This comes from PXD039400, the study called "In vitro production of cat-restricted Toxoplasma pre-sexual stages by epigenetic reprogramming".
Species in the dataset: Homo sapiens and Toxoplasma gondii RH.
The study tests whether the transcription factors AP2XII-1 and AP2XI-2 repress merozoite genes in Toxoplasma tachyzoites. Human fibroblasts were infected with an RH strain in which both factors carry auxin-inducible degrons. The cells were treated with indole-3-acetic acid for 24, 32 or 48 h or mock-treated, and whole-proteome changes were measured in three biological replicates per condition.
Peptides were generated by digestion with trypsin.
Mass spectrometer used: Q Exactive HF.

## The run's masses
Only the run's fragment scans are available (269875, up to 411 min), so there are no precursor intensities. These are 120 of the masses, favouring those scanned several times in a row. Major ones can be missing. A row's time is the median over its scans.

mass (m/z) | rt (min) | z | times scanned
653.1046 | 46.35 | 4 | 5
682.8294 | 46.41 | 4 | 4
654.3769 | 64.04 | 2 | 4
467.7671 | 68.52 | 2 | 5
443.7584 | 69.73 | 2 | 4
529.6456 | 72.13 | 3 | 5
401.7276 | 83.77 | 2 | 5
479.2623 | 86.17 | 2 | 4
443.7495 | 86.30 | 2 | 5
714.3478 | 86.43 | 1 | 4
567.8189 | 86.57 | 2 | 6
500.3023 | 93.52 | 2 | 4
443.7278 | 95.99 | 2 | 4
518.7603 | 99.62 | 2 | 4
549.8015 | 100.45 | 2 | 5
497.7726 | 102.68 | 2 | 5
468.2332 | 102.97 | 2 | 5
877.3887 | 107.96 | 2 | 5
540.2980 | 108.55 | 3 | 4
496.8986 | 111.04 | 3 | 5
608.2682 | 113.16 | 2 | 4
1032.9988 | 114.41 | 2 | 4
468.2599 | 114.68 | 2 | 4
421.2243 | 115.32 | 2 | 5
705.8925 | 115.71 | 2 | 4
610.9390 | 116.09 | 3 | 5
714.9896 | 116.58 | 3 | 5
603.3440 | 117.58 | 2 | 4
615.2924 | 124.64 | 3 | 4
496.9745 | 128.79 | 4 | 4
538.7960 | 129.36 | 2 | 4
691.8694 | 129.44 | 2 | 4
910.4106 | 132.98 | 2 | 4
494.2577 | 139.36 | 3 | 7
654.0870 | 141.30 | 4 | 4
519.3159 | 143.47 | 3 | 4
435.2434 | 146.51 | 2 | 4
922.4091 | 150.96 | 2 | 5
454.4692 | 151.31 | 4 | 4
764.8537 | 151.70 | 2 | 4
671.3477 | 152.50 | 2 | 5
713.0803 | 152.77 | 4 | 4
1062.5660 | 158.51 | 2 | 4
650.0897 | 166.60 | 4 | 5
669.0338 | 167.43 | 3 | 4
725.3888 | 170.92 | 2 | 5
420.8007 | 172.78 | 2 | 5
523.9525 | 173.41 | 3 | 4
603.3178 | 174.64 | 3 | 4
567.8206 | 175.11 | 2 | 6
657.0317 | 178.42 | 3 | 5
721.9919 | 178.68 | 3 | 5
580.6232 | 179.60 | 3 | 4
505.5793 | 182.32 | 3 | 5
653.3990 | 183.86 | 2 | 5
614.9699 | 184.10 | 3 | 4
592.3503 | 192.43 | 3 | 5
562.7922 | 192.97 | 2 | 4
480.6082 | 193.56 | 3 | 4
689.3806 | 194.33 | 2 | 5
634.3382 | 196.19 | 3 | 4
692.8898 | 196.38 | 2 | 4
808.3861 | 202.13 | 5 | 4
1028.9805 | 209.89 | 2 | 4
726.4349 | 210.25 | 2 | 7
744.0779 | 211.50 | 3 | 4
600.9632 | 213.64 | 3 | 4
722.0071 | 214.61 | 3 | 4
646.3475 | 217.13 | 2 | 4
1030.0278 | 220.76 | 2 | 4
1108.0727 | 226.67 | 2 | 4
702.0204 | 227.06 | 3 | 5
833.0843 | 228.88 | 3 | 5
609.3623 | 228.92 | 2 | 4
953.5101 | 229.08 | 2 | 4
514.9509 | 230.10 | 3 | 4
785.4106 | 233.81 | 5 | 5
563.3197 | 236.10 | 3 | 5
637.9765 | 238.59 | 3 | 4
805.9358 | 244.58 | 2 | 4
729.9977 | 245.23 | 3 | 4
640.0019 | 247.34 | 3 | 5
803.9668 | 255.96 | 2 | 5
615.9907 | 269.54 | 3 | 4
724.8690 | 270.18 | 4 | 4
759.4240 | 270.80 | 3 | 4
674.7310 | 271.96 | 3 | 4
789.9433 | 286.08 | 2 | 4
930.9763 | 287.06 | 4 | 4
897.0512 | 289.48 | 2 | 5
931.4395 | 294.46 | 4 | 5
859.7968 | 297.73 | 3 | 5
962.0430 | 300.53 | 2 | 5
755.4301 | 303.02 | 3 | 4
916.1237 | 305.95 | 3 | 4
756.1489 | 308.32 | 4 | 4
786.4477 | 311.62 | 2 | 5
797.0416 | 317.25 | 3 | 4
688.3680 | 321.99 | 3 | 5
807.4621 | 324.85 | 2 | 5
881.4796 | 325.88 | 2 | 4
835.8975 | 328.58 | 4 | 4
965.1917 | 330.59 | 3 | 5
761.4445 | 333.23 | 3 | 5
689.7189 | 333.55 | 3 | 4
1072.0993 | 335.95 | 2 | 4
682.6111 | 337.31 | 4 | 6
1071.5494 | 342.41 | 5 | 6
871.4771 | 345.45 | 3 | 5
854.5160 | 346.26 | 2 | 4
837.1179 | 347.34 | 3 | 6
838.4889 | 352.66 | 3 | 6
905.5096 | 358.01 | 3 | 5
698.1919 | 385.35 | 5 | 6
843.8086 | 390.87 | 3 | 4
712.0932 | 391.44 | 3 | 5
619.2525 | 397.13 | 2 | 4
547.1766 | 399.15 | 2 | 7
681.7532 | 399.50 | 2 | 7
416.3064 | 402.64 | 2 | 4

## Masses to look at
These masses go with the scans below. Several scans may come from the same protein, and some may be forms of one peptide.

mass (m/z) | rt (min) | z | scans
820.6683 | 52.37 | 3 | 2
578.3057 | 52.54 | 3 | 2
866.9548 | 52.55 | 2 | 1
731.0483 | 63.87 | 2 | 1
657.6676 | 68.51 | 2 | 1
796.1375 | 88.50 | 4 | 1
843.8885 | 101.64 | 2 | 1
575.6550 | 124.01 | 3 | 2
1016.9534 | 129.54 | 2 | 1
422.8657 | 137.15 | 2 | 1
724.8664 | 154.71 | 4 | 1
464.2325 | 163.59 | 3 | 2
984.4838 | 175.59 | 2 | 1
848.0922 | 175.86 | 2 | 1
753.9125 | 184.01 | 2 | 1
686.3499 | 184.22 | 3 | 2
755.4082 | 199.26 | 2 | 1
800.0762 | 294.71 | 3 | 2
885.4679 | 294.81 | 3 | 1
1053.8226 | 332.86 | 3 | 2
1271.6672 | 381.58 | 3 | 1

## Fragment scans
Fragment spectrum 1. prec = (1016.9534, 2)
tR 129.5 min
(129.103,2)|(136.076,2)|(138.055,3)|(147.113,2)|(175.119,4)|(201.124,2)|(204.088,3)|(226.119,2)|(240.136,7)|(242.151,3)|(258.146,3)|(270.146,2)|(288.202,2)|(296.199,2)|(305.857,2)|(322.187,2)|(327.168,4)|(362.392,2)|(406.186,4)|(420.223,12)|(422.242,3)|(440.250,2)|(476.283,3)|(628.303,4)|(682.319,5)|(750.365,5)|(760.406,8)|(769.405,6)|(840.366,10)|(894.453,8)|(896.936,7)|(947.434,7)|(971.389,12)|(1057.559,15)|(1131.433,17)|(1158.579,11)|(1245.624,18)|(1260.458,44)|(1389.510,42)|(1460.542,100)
Ions assigned: y1 (175.12) | y4 (420.22) | y6 (682.32) | y8 (971.39) | y9 (1131.43) | y10 (1260.46) | y11 (1389.51) | y12 (1460.54) | b2 (201.12) | b3 (258.15) | b3-H2O (240.14) | b5-H2O (440.25)
Candidate: LSGLSLAEEC(+57.02)C(+57.02)EFDSASR picked at isotope +2
Certainty: 99%
Source protein: Uncharacterized protein (BN1205_067730, B9Q832, Toxoplasma gondii)

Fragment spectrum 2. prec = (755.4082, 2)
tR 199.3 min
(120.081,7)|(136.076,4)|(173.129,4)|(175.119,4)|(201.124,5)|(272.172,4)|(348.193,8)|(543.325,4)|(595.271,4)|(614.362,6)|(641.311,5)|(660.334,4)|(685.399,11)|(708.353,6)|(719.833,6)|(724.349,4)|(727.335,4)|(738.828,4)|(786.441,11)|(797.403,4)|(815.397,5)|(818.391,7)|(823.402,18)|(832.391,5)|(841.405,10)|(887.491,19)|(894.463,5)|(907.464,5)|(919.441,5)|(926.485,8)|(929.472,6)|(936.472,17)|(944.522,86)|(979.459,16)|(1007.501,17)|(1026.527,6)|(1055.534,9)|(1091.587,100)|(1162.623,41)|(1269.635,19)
Ions assigned: y1 (175.12) | y2 (272.17) | y5 (543.33) | y6 (614.36) | y7 (685.40) | y8 (786.44) | y9 (887.49) | y10 (944.52) | y11 (1091.59) | y12 (1162.62) | b2 (201.12) | b3 (348.19) | a2 (173.13) | imm. F (120.08)
Candidate: SLFAFGTTAASALPR
Certainty: 99%
Source protein: 2OG-Fe(II) oxygenase family protein (BN1205_084230, V4ZFB1, Toxoplasma gondii)

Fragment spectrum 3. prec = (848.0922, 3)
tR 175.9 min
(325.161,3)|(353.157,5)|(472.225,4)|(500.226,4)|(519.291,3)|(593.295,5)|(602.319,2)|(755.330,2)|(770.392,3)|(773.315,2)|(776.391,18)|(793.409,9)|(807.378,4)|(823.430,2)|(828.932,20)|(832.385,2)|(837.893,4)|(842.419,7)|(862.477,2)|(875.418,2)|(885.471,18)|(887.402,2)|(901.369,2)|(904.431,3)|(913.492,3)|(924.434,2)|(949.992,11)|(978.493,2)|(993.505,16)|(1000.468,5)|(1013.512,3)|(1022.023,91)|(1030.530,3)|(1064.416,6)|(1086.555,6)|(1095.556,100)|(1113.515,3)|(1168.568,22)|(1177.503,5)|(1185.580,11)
Ions assigned: y10 (1185.58) | y10++ (593.30) | y14++ (793.41) | y15++ (828.93) | y16++ (885.47) | y17++ (949.99) | y18++ (993.51) | y19++ (1022.02) | y20++ (1095.56) | y21+++ (776.39) | b4 (353.16) | b5 (500.23) | b8 (773.32) | y8-NH3 (1000.47) | y10-NH3 (1168.57) | y19-NH3++ (1013.51) | y20-H2O++ (1086.56) | a4 (325.16) | parent-NH3+++ (842.42)
Candidate: SGAHFGSEIASSLLPAVEEREEAR
Certainty: 90%
Source protein: Casein kinase II subunit beta (BN1205_019920, B9PID4, Toxoplasma gondii)

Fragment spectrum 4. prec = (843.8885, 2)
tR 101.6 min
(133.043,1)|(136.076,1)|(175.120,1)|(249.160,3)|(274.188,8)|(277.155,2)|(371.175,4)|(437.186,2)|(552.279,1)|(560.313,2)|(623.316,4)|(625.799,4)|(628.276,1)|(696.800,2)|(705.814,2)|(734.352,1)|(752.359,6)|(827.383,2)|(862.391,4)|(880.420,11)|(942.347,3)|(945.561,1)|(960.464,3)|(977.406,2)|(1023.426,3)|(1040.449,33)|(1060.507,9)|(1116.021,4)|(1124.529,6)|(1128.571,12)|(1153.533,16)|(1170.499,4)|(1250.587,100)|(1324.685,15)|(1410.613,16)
Ions assigned: y1 (175.12) | y2 (274.19) | y4 (552.28) | y5 (623.32) | y6 (752.36) | y7 (880.42) | y8 (1040.45) | y9 (1153.53) | y10 (1250.59) | y10++ (625.80) | y11 (1410.61) | y11++ (705.81) | b2 (277.16) | b3 (437.19) | y6-H2O (734.35) | y8-NH3 (1023.43) | y11-H2O++ (696.80) | a2 (249.16) | C(+57.02)PL internal (371.18) | PLC(+57.02)QE internal (628.28) | imm. C(cam) (133.04) | imm. Y (136.08)
Candidate: LYC(+57.02)PLC(+57.02)QEAYDVR
Certainty: 99%
Source protein: Casein kinase II subunit beta (BN1205_019920, B9PID4, Toxoplasma gondii)

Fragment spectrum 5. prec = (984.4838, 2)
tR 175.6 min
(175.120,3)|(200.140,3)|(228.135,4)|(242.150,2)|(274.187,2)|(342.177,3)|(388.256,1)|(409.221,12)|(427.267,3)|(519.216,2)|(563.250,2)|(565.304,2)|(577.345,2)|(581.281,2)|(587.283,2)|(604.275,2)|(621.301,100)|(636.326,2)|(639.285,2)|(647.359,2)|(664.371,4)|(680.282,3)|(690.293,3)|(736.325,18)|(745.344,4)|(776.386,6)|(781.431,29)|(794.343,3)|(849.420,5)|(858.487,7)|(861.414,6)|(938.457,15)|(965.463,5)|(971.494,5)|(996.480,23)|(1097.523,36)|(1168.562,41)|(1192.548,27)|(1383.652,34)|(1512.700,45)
Ions assigned: y1 (175.12) | y3 (409.22) | y5 (621.30) | y6 (736.33) | y7 (849.42) | y8 (996.48) | y9 (1097.52) | y10 (1168.56) | y12 (1383.65) | y13 (1512.70) | b2 (228.14) | b4 (342.18) | b10 (971.49) | y5-NH3 (604.28) | y16-H2O++ (861.41) | a2 (200.14)
Candidate: NLGGIESQATFIDPDFSR picked at isotope +1
Certainty: 99%
Source protein: Dipeptidyl peptidase 1 (BN1205_083380, B9QE21, Toxoplasma gondii)

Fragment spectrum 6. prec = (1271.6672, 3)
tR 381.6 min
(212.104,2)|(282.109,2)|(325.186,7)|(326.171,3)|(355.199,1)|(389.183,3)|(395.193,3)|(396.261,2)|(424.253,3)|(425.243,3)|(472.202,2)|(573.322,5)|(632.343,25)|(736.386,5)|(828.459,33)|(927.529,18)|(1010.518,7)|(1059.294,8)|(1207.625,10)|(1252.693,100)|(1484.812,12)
Ions assigned: y5 (632.34) | y7 (828.46) | y8 (927.53) | y11 (1252.69) | b5 (472.20) | y3-NH3 (355.20) | PN internal (212.10) | PNL internal (325.19) | PLD internal (326.17) | PYQ internal (389.18) | PNLV internal (424.25)
Candidate: DIDGAFFGPSFPHIFLQTFPNLVPLDVPVPYQPK
Certainty: 60%
Source protein: Casein kinase II subunit beta (BN1205_019920, B9PID4, Toxoplasma gondii), if the peptide is right

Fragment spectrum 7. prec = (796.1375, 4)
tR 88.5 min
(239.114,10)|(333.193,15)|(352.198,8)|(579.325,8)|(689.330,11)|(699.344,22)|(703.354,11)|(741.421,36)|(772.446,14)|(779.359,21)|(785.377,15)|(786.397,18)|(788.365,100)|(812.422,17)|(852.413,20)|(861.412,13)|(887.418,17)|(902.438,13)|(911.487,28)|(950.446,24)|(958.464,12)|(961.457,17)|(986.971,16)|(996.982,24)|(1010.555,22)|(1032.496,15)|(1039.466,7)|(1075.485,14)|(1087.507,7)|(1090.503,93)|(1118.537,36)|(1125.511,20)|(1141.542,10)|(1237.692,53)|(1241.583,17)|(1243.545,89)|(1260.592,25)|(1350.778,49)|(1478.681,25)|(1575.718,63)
Ions assigned: y2 (333.19) | y6 (689.33) | y14 (1575.72) | y14++ (788.37) | y17++ (961.46) | y18++ (996.98) | b8 (902.44) | b10 (1118.54) | b12 (1260.59) | b14 (1478.68) | b16++ (852.41) | b19++ (1032.50) | b27+++ (950.45) | y14-H2O++ (779.36) | b12-NH3 (1243.55)
Candidate: KEETLTAETDAAFAKPAC(+57.02)ESSVRPSGDWK
Certainty: 90%
Source protein: Casein kinase II subunit beta (BN1205_019920, B9PID4, Toxoplasma gondii)

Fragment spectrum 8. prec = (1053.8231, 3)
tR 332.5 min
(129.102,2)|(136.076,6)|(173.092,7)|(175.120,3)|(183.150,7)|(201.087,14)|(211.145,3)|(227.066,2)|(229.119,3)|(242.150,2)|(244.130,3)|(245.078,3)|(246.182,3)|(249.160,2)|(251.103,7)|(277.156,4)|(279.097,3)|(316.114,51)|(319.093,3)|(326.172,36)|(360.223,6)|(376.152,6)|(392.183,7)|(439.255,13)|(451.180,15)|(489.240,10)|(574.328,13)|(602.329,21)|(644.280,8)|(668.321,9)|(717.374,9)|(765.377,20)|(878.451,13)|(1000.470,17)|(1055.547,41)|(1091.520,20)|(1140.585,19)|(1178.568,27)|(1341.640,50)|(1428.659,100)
Ions assigned: y2 (246.18) | y3 (360.22) | y6 (717.37) | y9 (1091.52) | y10 (1178.57) | y11 (1341.64) | y12 (1428.66) | b2 (201.09) | b3 (316.11) | y1-H2O (129.10) | a2 (173.09) | PI-CO internal (183.15) | PI internal (211.15) | ED-H2O internal (227.07) | ID internal (229.12) | KD internal (244.13) | ED internal (245.08) | LY-CO internal (249.16) | SY internal (251.10) | LY internal (277.16) | DY internal (279.10) | PID internal (326.17) | DYP internal (376.15) | DLY internal (392.18) | PIDL internal (439.26) | LM(+15.99)DL internal (489.24) | PIDLYY internal (765.38) | imm. Y (136.08)
Candidate: AEDYPIDLYYLM(+15.99)DLSYSMKDDLENVK
Certainty: 90%
Source protein: Integrin beta-1 (ITGB1, P05556, Homo sapiens)

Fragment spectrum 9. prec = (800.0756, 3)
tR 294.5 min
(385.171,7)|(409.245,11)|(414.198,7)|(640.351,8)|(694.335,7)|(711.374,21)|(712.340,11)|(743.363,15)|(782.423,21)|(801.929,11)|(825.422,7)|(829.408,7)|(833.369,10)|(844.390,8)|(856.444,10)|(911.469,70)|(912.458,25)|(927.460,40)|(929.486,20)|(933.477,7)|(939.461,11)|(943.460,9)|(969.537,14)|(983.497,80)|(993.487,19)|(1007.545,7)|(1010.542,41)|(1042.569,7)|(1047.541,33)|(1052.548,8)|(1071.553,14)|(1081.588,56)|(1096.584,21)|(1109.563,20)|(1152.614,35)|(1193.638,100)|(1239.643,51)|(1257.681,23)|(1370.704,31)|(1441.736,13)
Ions assigned: y6 (640.35) | y8 (782.42) | y9 (911.47) | y10 (1010.54) | y11 (1081.59) | y12 (1152.61) | y13 (1239.64) | y14 (1370.70) | y15 (1441.74) | y17++ (829.41) | y19++ (927.46) | b5-H2O (414.20) | b10-H2O (939.46)
Candidate: STGSVLPVSEAMSAAVEAAAVASHR
Certainty: 90%
Source protein: Uncharacterized protein (BN1205_067730, B9Q832, Toxoplasma gondii)

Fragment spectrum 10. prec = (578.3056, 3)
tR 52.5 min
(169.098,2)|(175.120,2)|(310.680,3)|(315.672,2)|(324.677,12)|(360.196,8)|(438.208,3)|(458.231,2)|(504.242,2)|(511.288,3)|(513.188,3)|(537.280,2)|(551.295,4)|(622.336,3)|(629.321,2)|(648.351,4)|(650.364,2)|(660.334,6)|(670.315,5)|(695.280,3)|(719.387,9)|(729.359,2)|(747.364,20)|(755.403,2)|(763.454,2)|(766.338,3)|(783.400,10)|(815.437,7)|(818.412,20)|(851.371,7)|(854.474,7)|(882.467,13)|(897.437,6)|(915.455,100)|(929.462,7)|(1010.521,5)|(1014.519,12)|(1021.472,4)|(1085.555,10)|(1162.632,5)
Ions assigned: y1 (175.12) | y4 (504.24) | y6 (660.33) | y7 (747.36) | y9 (915.46) | y9++ (458.23) | y10 (1014.52) | y11 (1085.56) | b2 (169.10) | b6 (511.29) | b7 (648.35) | b7++ (324.68) | b8 (719.39) | b8++ (360.20) | y7-H2O (729.36) | y9-H2O (897.44) | b7-H2O++ (315.67)
Candidate: PAIAASHAVPASGVEEAR
Certainty: 99%
Source protein: Casein kinase II subunit beta (BN1205_019920, B9PID4, Toxoplasma gondii)

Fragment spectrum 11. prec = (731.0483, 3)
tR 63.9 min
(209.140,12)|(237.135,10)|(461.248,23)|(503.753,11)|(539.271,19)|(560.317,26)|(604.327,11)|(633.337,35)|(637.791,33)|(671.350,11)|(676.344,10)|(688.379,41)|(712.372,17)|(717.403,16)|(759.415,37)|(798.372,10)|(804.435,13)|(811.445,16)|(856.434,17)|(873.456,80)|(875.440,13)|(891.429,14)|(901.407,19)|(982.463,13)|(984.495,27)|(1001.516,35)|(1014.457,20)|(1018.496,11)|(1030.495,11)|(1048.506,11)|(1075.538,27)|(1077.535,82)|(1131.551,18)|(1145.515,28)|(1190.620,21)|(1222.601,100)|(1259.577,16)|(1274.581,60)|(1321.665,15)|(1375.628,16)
Ions assigned: y4 (461.25) | y5 (560.32) | y6 (688.38) | y7 (759.42) | y8 (873.46) | y9 (1001.52) | b6 (604.33) | b7 (717.40) | b8 (804.44) | b11 (1077.54) | b11++ (539.27) | b12 (1190.62) | y6-NH3 (671.35) | y8-NH3 (856.43) | y9-NH3 (984.50) | VH-CO internal (209.14) | VH internal (237.14)
Candidate: APQVHALSSADLQNAQVSAQR
Certainty: 99%
Source protein: 2OG-Fe(II) oxygenase family protein (BN1205_084230, V4ZFB1, Toxoplasma gondii)

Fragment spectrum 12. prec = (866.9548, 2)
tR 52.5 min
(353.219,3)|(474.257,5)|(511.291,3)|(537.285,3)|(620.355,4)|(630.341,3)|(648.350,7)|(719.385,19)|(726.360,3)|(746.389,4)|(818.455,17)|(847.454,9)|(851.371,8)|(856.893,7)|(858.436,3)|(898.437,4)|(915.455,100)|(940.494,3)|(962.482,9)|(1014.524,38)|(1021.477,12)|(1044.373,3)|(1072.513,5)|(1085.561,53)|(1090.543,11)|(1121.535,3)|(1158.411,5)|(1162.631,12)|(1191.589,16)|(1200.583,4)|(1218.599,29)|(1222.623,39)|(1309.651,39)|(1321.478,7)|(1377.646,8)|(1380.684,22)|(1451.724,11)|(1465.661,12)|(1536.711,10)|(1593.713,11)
Same neutral mass as scan 10, in a different charge state and at about the same time. Shared peaks include that scan's b6, b7, b8, y9, y10 and y11.
Ions assigned: y9 (915.46) | y10 (1014.52) | y11 (1085.56) | y12 (1222.62) | y13 (1309.65) | y14 (1380.68) | y15 (1451.72) | y15++ (726.36) | b4 (353.22) | b6 (511.29) | b7 (648.35) | b8 (719.39) | b9 (818.46) | b12++ (537.29) | y9-NH3 (898.44) | b7-H2O (630.34) | a7 (620.36) | parent-NH3++ (858.44)
Candidate: PAIAASHAVPASGVEEAR
Certainty: 90%
Source protein: Casein kinase II subunit beta (BN1205_019920, B9PID4, Toxoplasma gondii)

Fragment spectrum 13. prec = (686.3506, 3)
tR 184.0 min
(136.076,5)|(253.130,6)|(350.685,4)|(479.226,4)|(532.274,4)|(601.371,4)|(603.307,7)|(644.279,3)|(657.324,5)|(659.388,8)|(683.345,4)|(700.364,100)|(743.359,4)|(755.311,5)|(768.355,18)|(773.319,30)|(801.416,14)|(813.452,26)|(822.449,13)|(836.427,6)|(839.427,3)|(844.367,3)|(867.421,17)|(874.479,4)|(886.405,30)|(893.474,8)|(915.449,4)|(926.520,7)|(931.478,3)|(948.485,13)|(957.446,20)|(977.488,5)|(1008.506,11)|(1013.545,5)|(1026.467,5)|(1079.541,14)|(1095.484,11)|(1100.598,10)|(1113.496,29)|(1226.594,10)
Against scan 3, this peptide measures about 485.22 Da lighter. Shared peaks include that scan's b8. Moved by the same mass, divided by the ion's charge: that scan's y10 to 700.36 (y6 here), y10++ to 350.69 (y6++ here).
Ions assigned: y4 (532.27) | y5 (603.31) | y6 (700.36) | y6++ (350.69) | y7 (813.45) | y8 (926.52) | y10 (1100.60) | b7 (644.28) | b8 (773.32) | b9 (886.41) | b10 (957.45) | b10++ (479.23) | y6-NH3 (683.35) | y18-NH3++ (948.49) | b8-H2O (755.31) | b11-H2O (1026.47) | b12-H2O (1113.50) | b13-H2O (1226.59)
Candidate: SGAHFGSEIASSLLPAVEER
Certainty: 99%
Source protein: Casein kinase II subunit beta (BN1205_019920, B9PID4, Toxoplasma gondii)

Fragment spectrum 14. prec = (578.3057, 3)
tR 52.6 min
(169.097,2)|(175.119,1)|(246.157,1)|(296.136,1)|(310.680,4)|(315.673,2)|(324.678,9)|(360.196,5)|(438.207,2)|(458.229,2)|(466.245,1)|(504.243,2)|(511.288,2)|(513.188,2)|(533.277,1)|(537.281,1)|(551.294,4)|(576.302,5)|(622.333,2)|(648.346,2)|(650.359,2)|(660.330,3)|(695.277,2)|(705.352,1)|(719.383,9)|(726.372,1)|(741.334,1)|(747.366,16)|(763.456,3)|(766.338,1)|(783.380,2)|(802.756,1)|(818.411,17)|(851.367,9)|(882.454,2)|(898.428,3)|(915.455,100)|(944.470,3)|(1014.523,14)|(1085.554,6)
Same neutral mass as scan 12, in a different charge state and at about the same time. Shared peaks include that scan's b6, b7, b8, y9, y10, y11 and y15++.
Ions assigned: y1 (175.12) | y2 (246.16) | y4 (504.24) | y6 (660.33) | y7 (747.37) | y8 (818.41) | y9 (915.46) | y9++ (458.23) | y10 (1014.52) | y11 (1085.55) | y15++ (726.37) | b2 (169.10) | b6 (511.29) | b7 (648.35) | b7++ (324.68) | b8 (719.38) | b8++ (360.20) | y9-NH3 (898.43) | b7-H2O++ (315.67) | ASH internal (296.14)
Candidate: PAIAASHAVPASGVEEAR
Certainty: 99%
Source protein: Casein kinase II subunit beta (BN1205_019920, B9PID4, Toxoplasma gondii)

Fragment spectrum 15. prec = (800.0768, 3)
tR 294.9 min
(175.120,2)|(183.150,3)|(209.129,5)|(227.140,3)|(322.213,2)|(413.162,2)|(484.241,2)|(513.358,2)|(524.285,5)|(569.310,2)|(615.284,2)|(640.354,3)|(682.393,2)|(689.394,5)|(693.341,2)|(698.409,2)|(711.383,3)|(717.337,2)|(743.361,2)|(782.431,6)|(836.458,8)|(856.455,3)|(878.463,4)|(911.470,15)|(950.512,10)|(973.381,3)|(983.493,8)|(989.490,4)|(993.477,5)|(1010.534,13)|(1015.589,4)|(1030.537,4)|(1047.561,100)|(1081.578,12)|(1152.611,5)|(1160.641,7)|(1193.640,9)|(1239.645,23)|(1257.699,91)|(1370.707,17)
Same precursor as scan 9 and at about the same time. Shared peaks include scan 9's y6, y8, y9, y10, y11, y12, y13 and y14.
Ions assigned: y1 (175.12) | y5 (569.31) | y6 (640.35) | y7 (711.38) | y8 (782.43) | y9 (911.47) | y10 (1010.53) | y11 (1081.58) | y12 (1152.61) | y13 (1239.65) | y14 (1370.71) | PVSEA internal (484.24) | PVSEAM internal (615.28)
Candidate: STGSVLPVSEAMSAAVEAAAVASHR
Certainty: 90%
Source protein: Uncharacterized protein (BN1205_067730, B9Q832, Toxoplasma gondii)

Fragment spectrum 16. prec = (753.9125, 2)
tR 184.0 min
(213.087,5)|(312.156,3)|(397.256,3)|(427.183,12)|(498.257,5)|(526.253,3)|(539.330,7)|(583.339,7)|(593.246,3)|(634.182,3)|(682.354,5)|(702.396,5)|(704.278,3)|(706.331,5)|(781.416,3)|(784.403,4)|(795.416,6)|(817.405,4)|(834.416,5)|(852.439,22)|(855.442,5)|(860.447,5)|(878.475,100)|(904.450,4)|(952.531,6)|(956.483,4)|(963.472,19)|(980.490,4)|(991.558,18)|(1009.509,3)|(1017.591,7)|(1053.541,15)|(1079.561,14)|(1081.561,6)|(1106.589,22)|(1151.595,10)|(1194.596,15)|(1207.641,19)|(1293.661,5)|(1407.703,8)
Ions assigned: y6 (682.35) | y7 (781.42) | y8 (878.48) | y9 (991.56) | y10 (1106.59) | y11 (1207.64) | b5-H2O (498.26)
Candidate: VSLTDIPVSFATTR
Certainty: 90%
Source protein: Dipeptidyl peptidase 1 (BN1205_083380, B9QE21, Toxoplasma gondii)

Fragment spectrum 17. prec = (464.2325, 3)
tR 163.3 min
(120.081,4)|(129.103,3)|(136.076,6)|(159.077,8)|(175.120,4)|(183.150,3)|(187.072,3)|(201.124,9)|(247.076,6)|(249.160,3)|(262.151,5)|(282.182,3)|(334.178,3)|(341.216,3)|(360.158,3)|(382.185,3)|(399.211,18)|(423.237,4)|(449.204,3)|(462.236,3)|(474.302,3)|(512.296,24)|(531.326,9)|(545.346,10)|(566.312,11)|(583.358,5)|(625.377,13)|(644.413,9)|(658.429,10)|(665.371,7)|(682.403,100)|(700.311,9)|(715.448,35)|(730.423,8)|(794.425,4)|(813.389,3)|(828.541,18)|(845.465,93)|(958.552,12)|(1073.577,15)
Ions assigned: y1 (175.12) | y2 (262.15) | y3 (399.21) | y4 (512.30) | y5 (625.38) | y6 (682.40) | y7 (845.47) | y7++ (423.24) | y8 (958.55) | y9 (1073.58) | b2 (187.07) | y3-NH3 (382.19) | y6-NH3 (665.37) | a2 (159.08) | MD internal (247.08) | LYG internal (334.18) | MDL internal (360.16) | DLYG internal (449.20) | imm. Y (136.08)
Candidate: DAMDLYGLIHSR
Certainty: 99%
Source protein: Casein kinase II subunit beta (BN1205_019920, B9PID4, Toxoplasma gondii)

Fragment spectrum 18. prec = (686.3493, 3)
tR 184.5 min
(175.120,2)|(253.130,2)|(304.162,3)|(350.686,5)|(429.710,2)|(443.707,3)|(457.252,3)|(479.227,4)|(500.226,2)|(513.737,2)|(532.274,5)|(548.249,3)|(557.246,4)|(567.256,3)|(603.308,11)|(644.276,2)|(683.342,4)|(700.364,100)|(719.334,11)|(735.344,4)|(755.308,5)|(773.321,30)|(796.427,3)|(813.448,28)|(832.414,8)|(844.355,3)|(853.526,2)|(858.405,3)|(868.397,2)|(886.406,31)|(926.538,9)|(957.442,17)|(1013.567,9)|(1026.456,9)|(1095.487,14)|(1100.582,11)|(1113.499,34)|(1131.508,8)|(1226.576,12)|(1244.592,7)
The same precursor as scan 13. Recurring here: that scan's b10, b10++, y4, y5, y6, y6++, y7 and y8.
Ions assigned: y1 (175.12) | y2 (304.16) | y4 (532.27) | y5 (603.31) | y6 (700.36) | y6++ (350.69) | y7 (813.45) | y8 (926.54) | y9 (1013.57) | b5 (500.23) | b6 (557.25) | b7 (644.28) | b8 (773.32) | b9 (886.41) | b9++ (443.71) | b10 (957.44) | b10++ (479.23) | b12 (1131.51) | b13 (1244.59) | y6-NH3 (683.34) | y7-NH3 (796.43) | b8-H2O (755.31) | b9-H2O (868.40) | b11-H2O (1026.46) | b11-H2O++ (513.74) | b12-H2O (1113.50) | b13-H2O (1226.58)
Candidate: SGAHFGSEIASSLLPAVEER
Certainty: 99%
Source protein: Casein kinase II subunit beta (BN1205_019920, B9PID4, Toxoplasma gondii)

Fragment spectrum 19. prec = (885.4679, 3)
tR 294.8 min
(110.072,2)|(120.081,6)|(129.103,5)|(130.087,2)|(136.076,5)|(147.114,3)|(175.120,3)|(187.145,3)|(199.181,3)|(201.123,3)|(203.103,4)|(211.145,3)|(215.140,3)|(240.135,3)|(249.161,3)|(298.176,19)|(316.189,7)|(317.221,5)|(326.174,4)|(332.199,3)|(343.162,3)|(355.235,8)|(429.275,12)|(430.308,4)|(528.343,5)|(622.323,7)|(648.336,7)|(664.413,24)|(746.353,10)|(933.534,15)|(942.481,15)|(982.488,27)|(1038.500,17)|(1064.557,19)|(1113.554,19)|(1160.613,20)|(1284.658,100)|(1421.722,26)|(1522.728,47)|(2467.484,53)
Ions assigned: y1 (147.11) | y3 (317.22) | y4 (430.31) | y6 (664.41) | y12 (1284.66) | y13 (1421.72) | y18++ (982.49) | y20++ (1113.55) | b2 (203.10) | b3 (316.19) | b4 (429.28) | b5 (528.34) | y1-H2O (129.10) | y1-NH3 (130.09) | b3-H2O (298.18) | TI-CO internal (187.15) | VT internal (201.12) | TI internal (215.14) | LND internal (343.16) | imm. H (110.07) | imm. F (120.08) | imm. Y (136.08)
Candidate: TTILVYLNDVTHGGETEFPHLGLK
Certainty: 90%
Source protein: 2OG-Fe(II) oxygenase family protein (BN1205_084230, V4ZFB1, Toxoplasma gondii)

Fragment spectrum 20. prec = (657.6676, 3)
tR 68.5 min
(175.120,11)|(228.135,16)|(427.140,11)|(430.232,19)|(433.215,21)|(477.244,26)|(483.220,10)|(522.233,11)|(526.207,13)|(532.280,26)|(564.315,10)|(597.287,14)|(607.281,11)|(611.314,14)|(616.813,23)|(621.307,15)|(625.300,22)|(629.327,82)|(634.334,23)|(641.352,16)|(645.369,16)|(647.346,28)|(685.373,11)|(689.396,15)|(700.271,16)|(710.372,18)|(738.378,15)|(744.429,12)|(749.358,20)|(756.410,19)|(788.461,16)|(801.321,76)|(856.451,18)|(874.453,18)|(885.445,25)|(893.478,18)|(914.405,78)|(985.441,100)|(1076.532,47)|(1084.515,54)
Ions assigned: y6 (532.28) | y7 (629.33) | y9 (856.45) | b6 (685.37) | b7 (756.41) | b8 (885.45) | y7-H2O (611.31)
Candidate: LFHSVTAEETNLPGAGAEK
Certainty: 90%
Source protein: Uncharacterized protein (BN1205_067730, B9Q832, Toxoplasma gondii)
Another precursor seems to contribute: INVAITSYC(+57.02)DR [z=2] - y1 (175.12) | b2 (228.14) | y5 (700.27) | y6 (801.32) | y7 (914.41) | y8 (985.44) | y9 (1084.52)

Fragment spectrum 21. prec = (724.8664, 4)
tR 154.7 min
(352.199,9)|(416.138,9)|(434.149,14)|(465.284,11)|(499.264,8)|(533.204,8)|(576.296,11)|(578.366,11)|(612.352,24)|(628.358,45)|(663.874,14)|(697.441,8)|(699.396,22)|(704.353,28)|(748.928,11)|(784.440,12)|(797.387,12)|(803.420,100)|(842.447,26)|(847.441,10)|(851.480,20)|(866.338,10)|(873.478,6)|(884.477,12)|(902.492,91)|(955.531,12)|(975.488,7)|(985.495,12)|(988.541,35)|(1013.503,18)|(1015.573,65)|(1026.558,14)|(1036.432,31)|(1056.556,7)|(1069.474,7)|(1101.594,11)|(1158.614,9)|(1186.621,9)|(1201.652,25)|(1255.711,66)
Ions assigned: y8 (851.48) | y9 (988.54) | y12 (1255.71) | y12++ (628.36) | y13++ (663.87) | y14++ (699.40) | y15++ (748.93) | y16++ (784.44) | b5 (533.20)
Candidate: DASQMPEAQTAGAAAVAAPGLHALQGVAHR
Certainty: 90%
Source protein: 2OG-Fe(II) oxygenase family protein (BN1205_084230, V4ZFB1, Toxoplasma gondii)

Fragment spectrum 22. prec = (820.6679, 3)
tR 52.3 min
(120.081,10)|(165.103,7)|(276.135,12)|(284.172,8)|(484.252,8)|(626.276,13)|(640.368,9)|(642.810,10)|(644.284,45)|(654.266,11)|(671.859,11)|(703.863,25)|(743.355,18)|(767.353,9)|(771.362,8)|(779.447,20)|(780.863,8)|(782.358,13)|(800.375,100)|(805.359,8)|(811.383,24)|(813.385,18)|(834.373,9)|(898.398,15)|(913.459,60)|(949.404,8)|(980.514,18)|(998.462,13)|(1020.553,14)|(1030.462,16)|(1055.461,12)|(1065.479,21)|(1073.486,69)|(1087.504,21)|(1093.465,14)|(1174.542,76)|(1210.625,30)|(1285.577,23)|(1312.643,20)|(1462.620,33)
Ions assigned: y2 (284.17) | y4 (484.25) | y5 (644.28) | y6 (743.36) | y7 (800.38) | y8 (913.46) | y9 (1073.49) | y10 (1174.54) | y12 (1462.62) | b2 (276.14) | y5-H2O (626.28) | y7-H2O (782.36) | y11-NH3 (1285.58) | imm. F (120.08)
Candidate: FQGQTC(+57.02)EM(+15.99)C(+57.02)QTC(+57.02)LGVC(+57.02)AEHK
Certainty: 99%
Source protein: Integrin beta-1 (ITGB1, P05556, Homo sapiens)

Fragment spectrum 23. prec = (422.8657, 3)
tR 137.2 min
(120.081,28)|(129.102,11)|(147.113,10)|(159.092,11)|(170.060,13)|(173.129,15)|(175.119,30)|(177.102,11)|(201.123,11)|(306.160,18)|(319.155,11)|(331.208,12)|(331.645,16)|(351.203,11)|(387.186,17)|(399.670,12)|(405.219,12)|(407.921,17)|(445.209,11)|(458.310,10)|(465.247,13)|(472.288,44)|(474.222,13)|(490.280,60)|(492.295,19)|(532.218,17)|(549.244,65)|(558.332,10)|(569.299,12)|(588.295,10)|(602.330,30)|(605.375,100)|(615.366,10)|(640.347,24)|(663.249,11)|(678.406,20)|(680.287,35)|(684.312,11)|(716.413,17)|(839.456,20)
Ions assigned: y1 (175.12) | y2 (306.16) | y4 (549.24) | y5 (680.29) | b2 (201.12) | b5 (474.22) | y4-NH3 (532.22) | y5-H2O++ (331.65) | b6-H2O (569.30) | a2 (173.13) | LGTD internal (387.19)
Candidate: SLGTDLMNEMR
Certainty: 99%
Source protein: Integrin beta-1 (ITGB1, P05556, Homo sapiens)

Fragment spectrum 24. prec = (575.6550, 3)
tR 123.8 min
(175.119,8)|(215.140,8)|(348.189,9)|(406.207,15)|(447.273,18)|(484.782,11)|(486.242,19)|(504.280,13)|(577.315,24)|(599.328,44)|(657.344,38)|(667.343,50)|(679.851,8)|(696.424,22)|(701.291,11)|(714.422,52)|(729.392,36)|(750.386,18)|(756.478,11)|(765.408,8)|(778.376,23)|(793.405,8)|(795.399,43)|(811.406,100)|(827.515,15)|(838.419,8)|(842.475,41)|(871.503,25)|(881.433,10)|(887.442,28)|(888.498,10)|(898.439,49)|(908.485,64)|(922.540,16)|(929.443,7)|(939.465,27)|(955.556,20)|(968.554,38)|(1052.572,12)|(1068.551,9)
Ions assigned: y1 (175.12) | y4 (486.24) | y5 (599.33) | y7 (811.41) | y7++ (406.21) | y8 (898.44) | y10 (1068.55) | b4 (447.27) | b8 (827.52) | b7-H2O (696.42)
Candidate: HPVLPLGISPDLSSHR
Certainty: 99%
Source protein: Casein kinase II subunit beta (BN1205_019920, B9PID4, Toxoplasma gondii)

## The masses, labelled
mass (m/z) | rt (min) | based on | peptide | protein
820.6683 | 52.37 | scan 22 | FQGQTC(+57.02)EM(+15.99)C(+57.02)QTC(+57.02)LGVC(+57.02)AEHK | ITGB1
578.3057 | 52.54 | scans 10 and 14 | PAIAASHAVPASGVEEAR | Casein kinase II subunit beta (B9PID4)
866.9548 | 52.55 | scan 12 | PAIAASHAVPASGVEEAR | Casein kinase II subunit beta (B9PID4)
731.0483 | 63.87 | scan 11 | APQVHALSSADLQNAQVSAQR | 2OG-Fe(II) oxygenase family protein (V4ZFB1)
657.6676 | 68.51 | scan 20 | LFHSVTAEETNLPGAGAEK | Uncharacterized protein (B9Q832)
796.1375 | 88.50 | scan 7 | KEETLTAETDAAFAKPAC(+57.02)ESSVRPSGDWK | Casein kinase II subunit beta (B9PID4)
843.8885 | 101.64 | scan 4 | LYC(+57.02)PLC(+57.02)QEAYDVR | Casein kinase II subunit beta (B9PID4)
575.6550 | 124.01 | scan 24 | HPVLPLGISPDLSSHR | Casein kinase II subunit beta (B9PID4)
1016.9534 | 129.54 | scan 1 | LSGLSLAEEC(+57.02)C(+57.02)EFDSASR picked at isotope +2 | Uncharacterized protein (B9Q832)
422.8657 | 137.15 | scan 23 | SLGTDLMNEMR | ITGB1
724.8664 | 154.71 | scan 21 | DASQMPEAQTAGAAAVAAPGLHALQGVAHR | 2OG-Fe(II) oxygenase family protein (V4ZFB1)
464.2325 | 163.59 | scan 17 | DAMDLYGLIHSR | Casein kinase II subunit beta (B9PID4)
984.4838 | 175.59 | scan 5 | NLGGIESQATFIDPDFSR picked at isotope +1 | Dipeptidyl peptidase 1 (B9QE21)
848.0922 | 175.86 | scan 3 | SGAHFGSEIASSLLPAVEEREEAR | Casein kinase II subunit beta (B9PID4)
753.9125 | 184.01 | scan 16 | VSLTDIPVSFATTR | Dipeptidyl peptidase 1 (B9QE21)
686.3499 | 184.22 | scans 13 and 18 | SGAHFGSEIASSLLPAVEER | Casein kinase II subunit beta (B9PID4)
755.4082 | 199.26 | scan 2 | SLFAFGTTAASALPR | 2OG-Fe(II) oxygenase family protein (V4ZFB1)
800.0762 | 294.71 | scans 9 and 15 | STGSVLPVSEAMSAAVEAAAVASHR | Uncharacterized protein (B9Q832)
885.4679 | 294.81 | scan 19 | TTILVYLNDVTHGGETEFPHLGLK | 2OG-Fe(II) oxygenase family protein (V4ZFB1)
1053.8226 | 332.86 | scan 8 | AEDYPIDLYYLM(+15.99)DLSYSMKDDLENVK | ITGB1
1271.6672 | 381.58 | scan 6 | DIDGAFFGPSFPHIFLQTFPNLVPLDVPVPYQPK (uncertain) | Casein kinase II subunit beta (B9PID4), if the peptide is right

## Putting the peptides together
- Scans 1, 9, 15 and 20: 3 peptides of Uncharacterized protein (BN1205_067730, B9Q832, Toxoplasma gondii). These scans cover residues 331-348, 432-456 and 741-759 of its 899 residues.
- Scans 2, 11, 19 and 21: 4 peptides of 2OG-Fe(II) oxygenase family protein (BN1205_084230, V4ZFB1, Toxoplasma gondii). These scans cover residues 159-173, 346-375, 591-614 and 743-763 of its 967 residues.
- Scans 3, 4, 7, 10, 12, 13, 14, 17, 18 and 24: 7 peptides of Casein kinase II subunit beta (BN1205_019920, B9PID4, Toxoplasma gondii). These scans cover residues 16-39, 151-162, 193-208, 211-223, 298-315 and 329-357 of its 361 residues. Scan 6 may belong here too.
- Scans 5 and 16: 2 peptides of Dipeptidyl peptidase 1 (BN1205_083380, B9QE21, Toxoplasma gondii). These scans cover residues 96-109 and 698-715 of its 733 residues.
- Scans 8, 22 and 23: 3 peptides of Integrin beta-1 (ITGB1, P05556, Homo sapiens). These scans cover residues 138-174 and 625-644 of its 798 residues.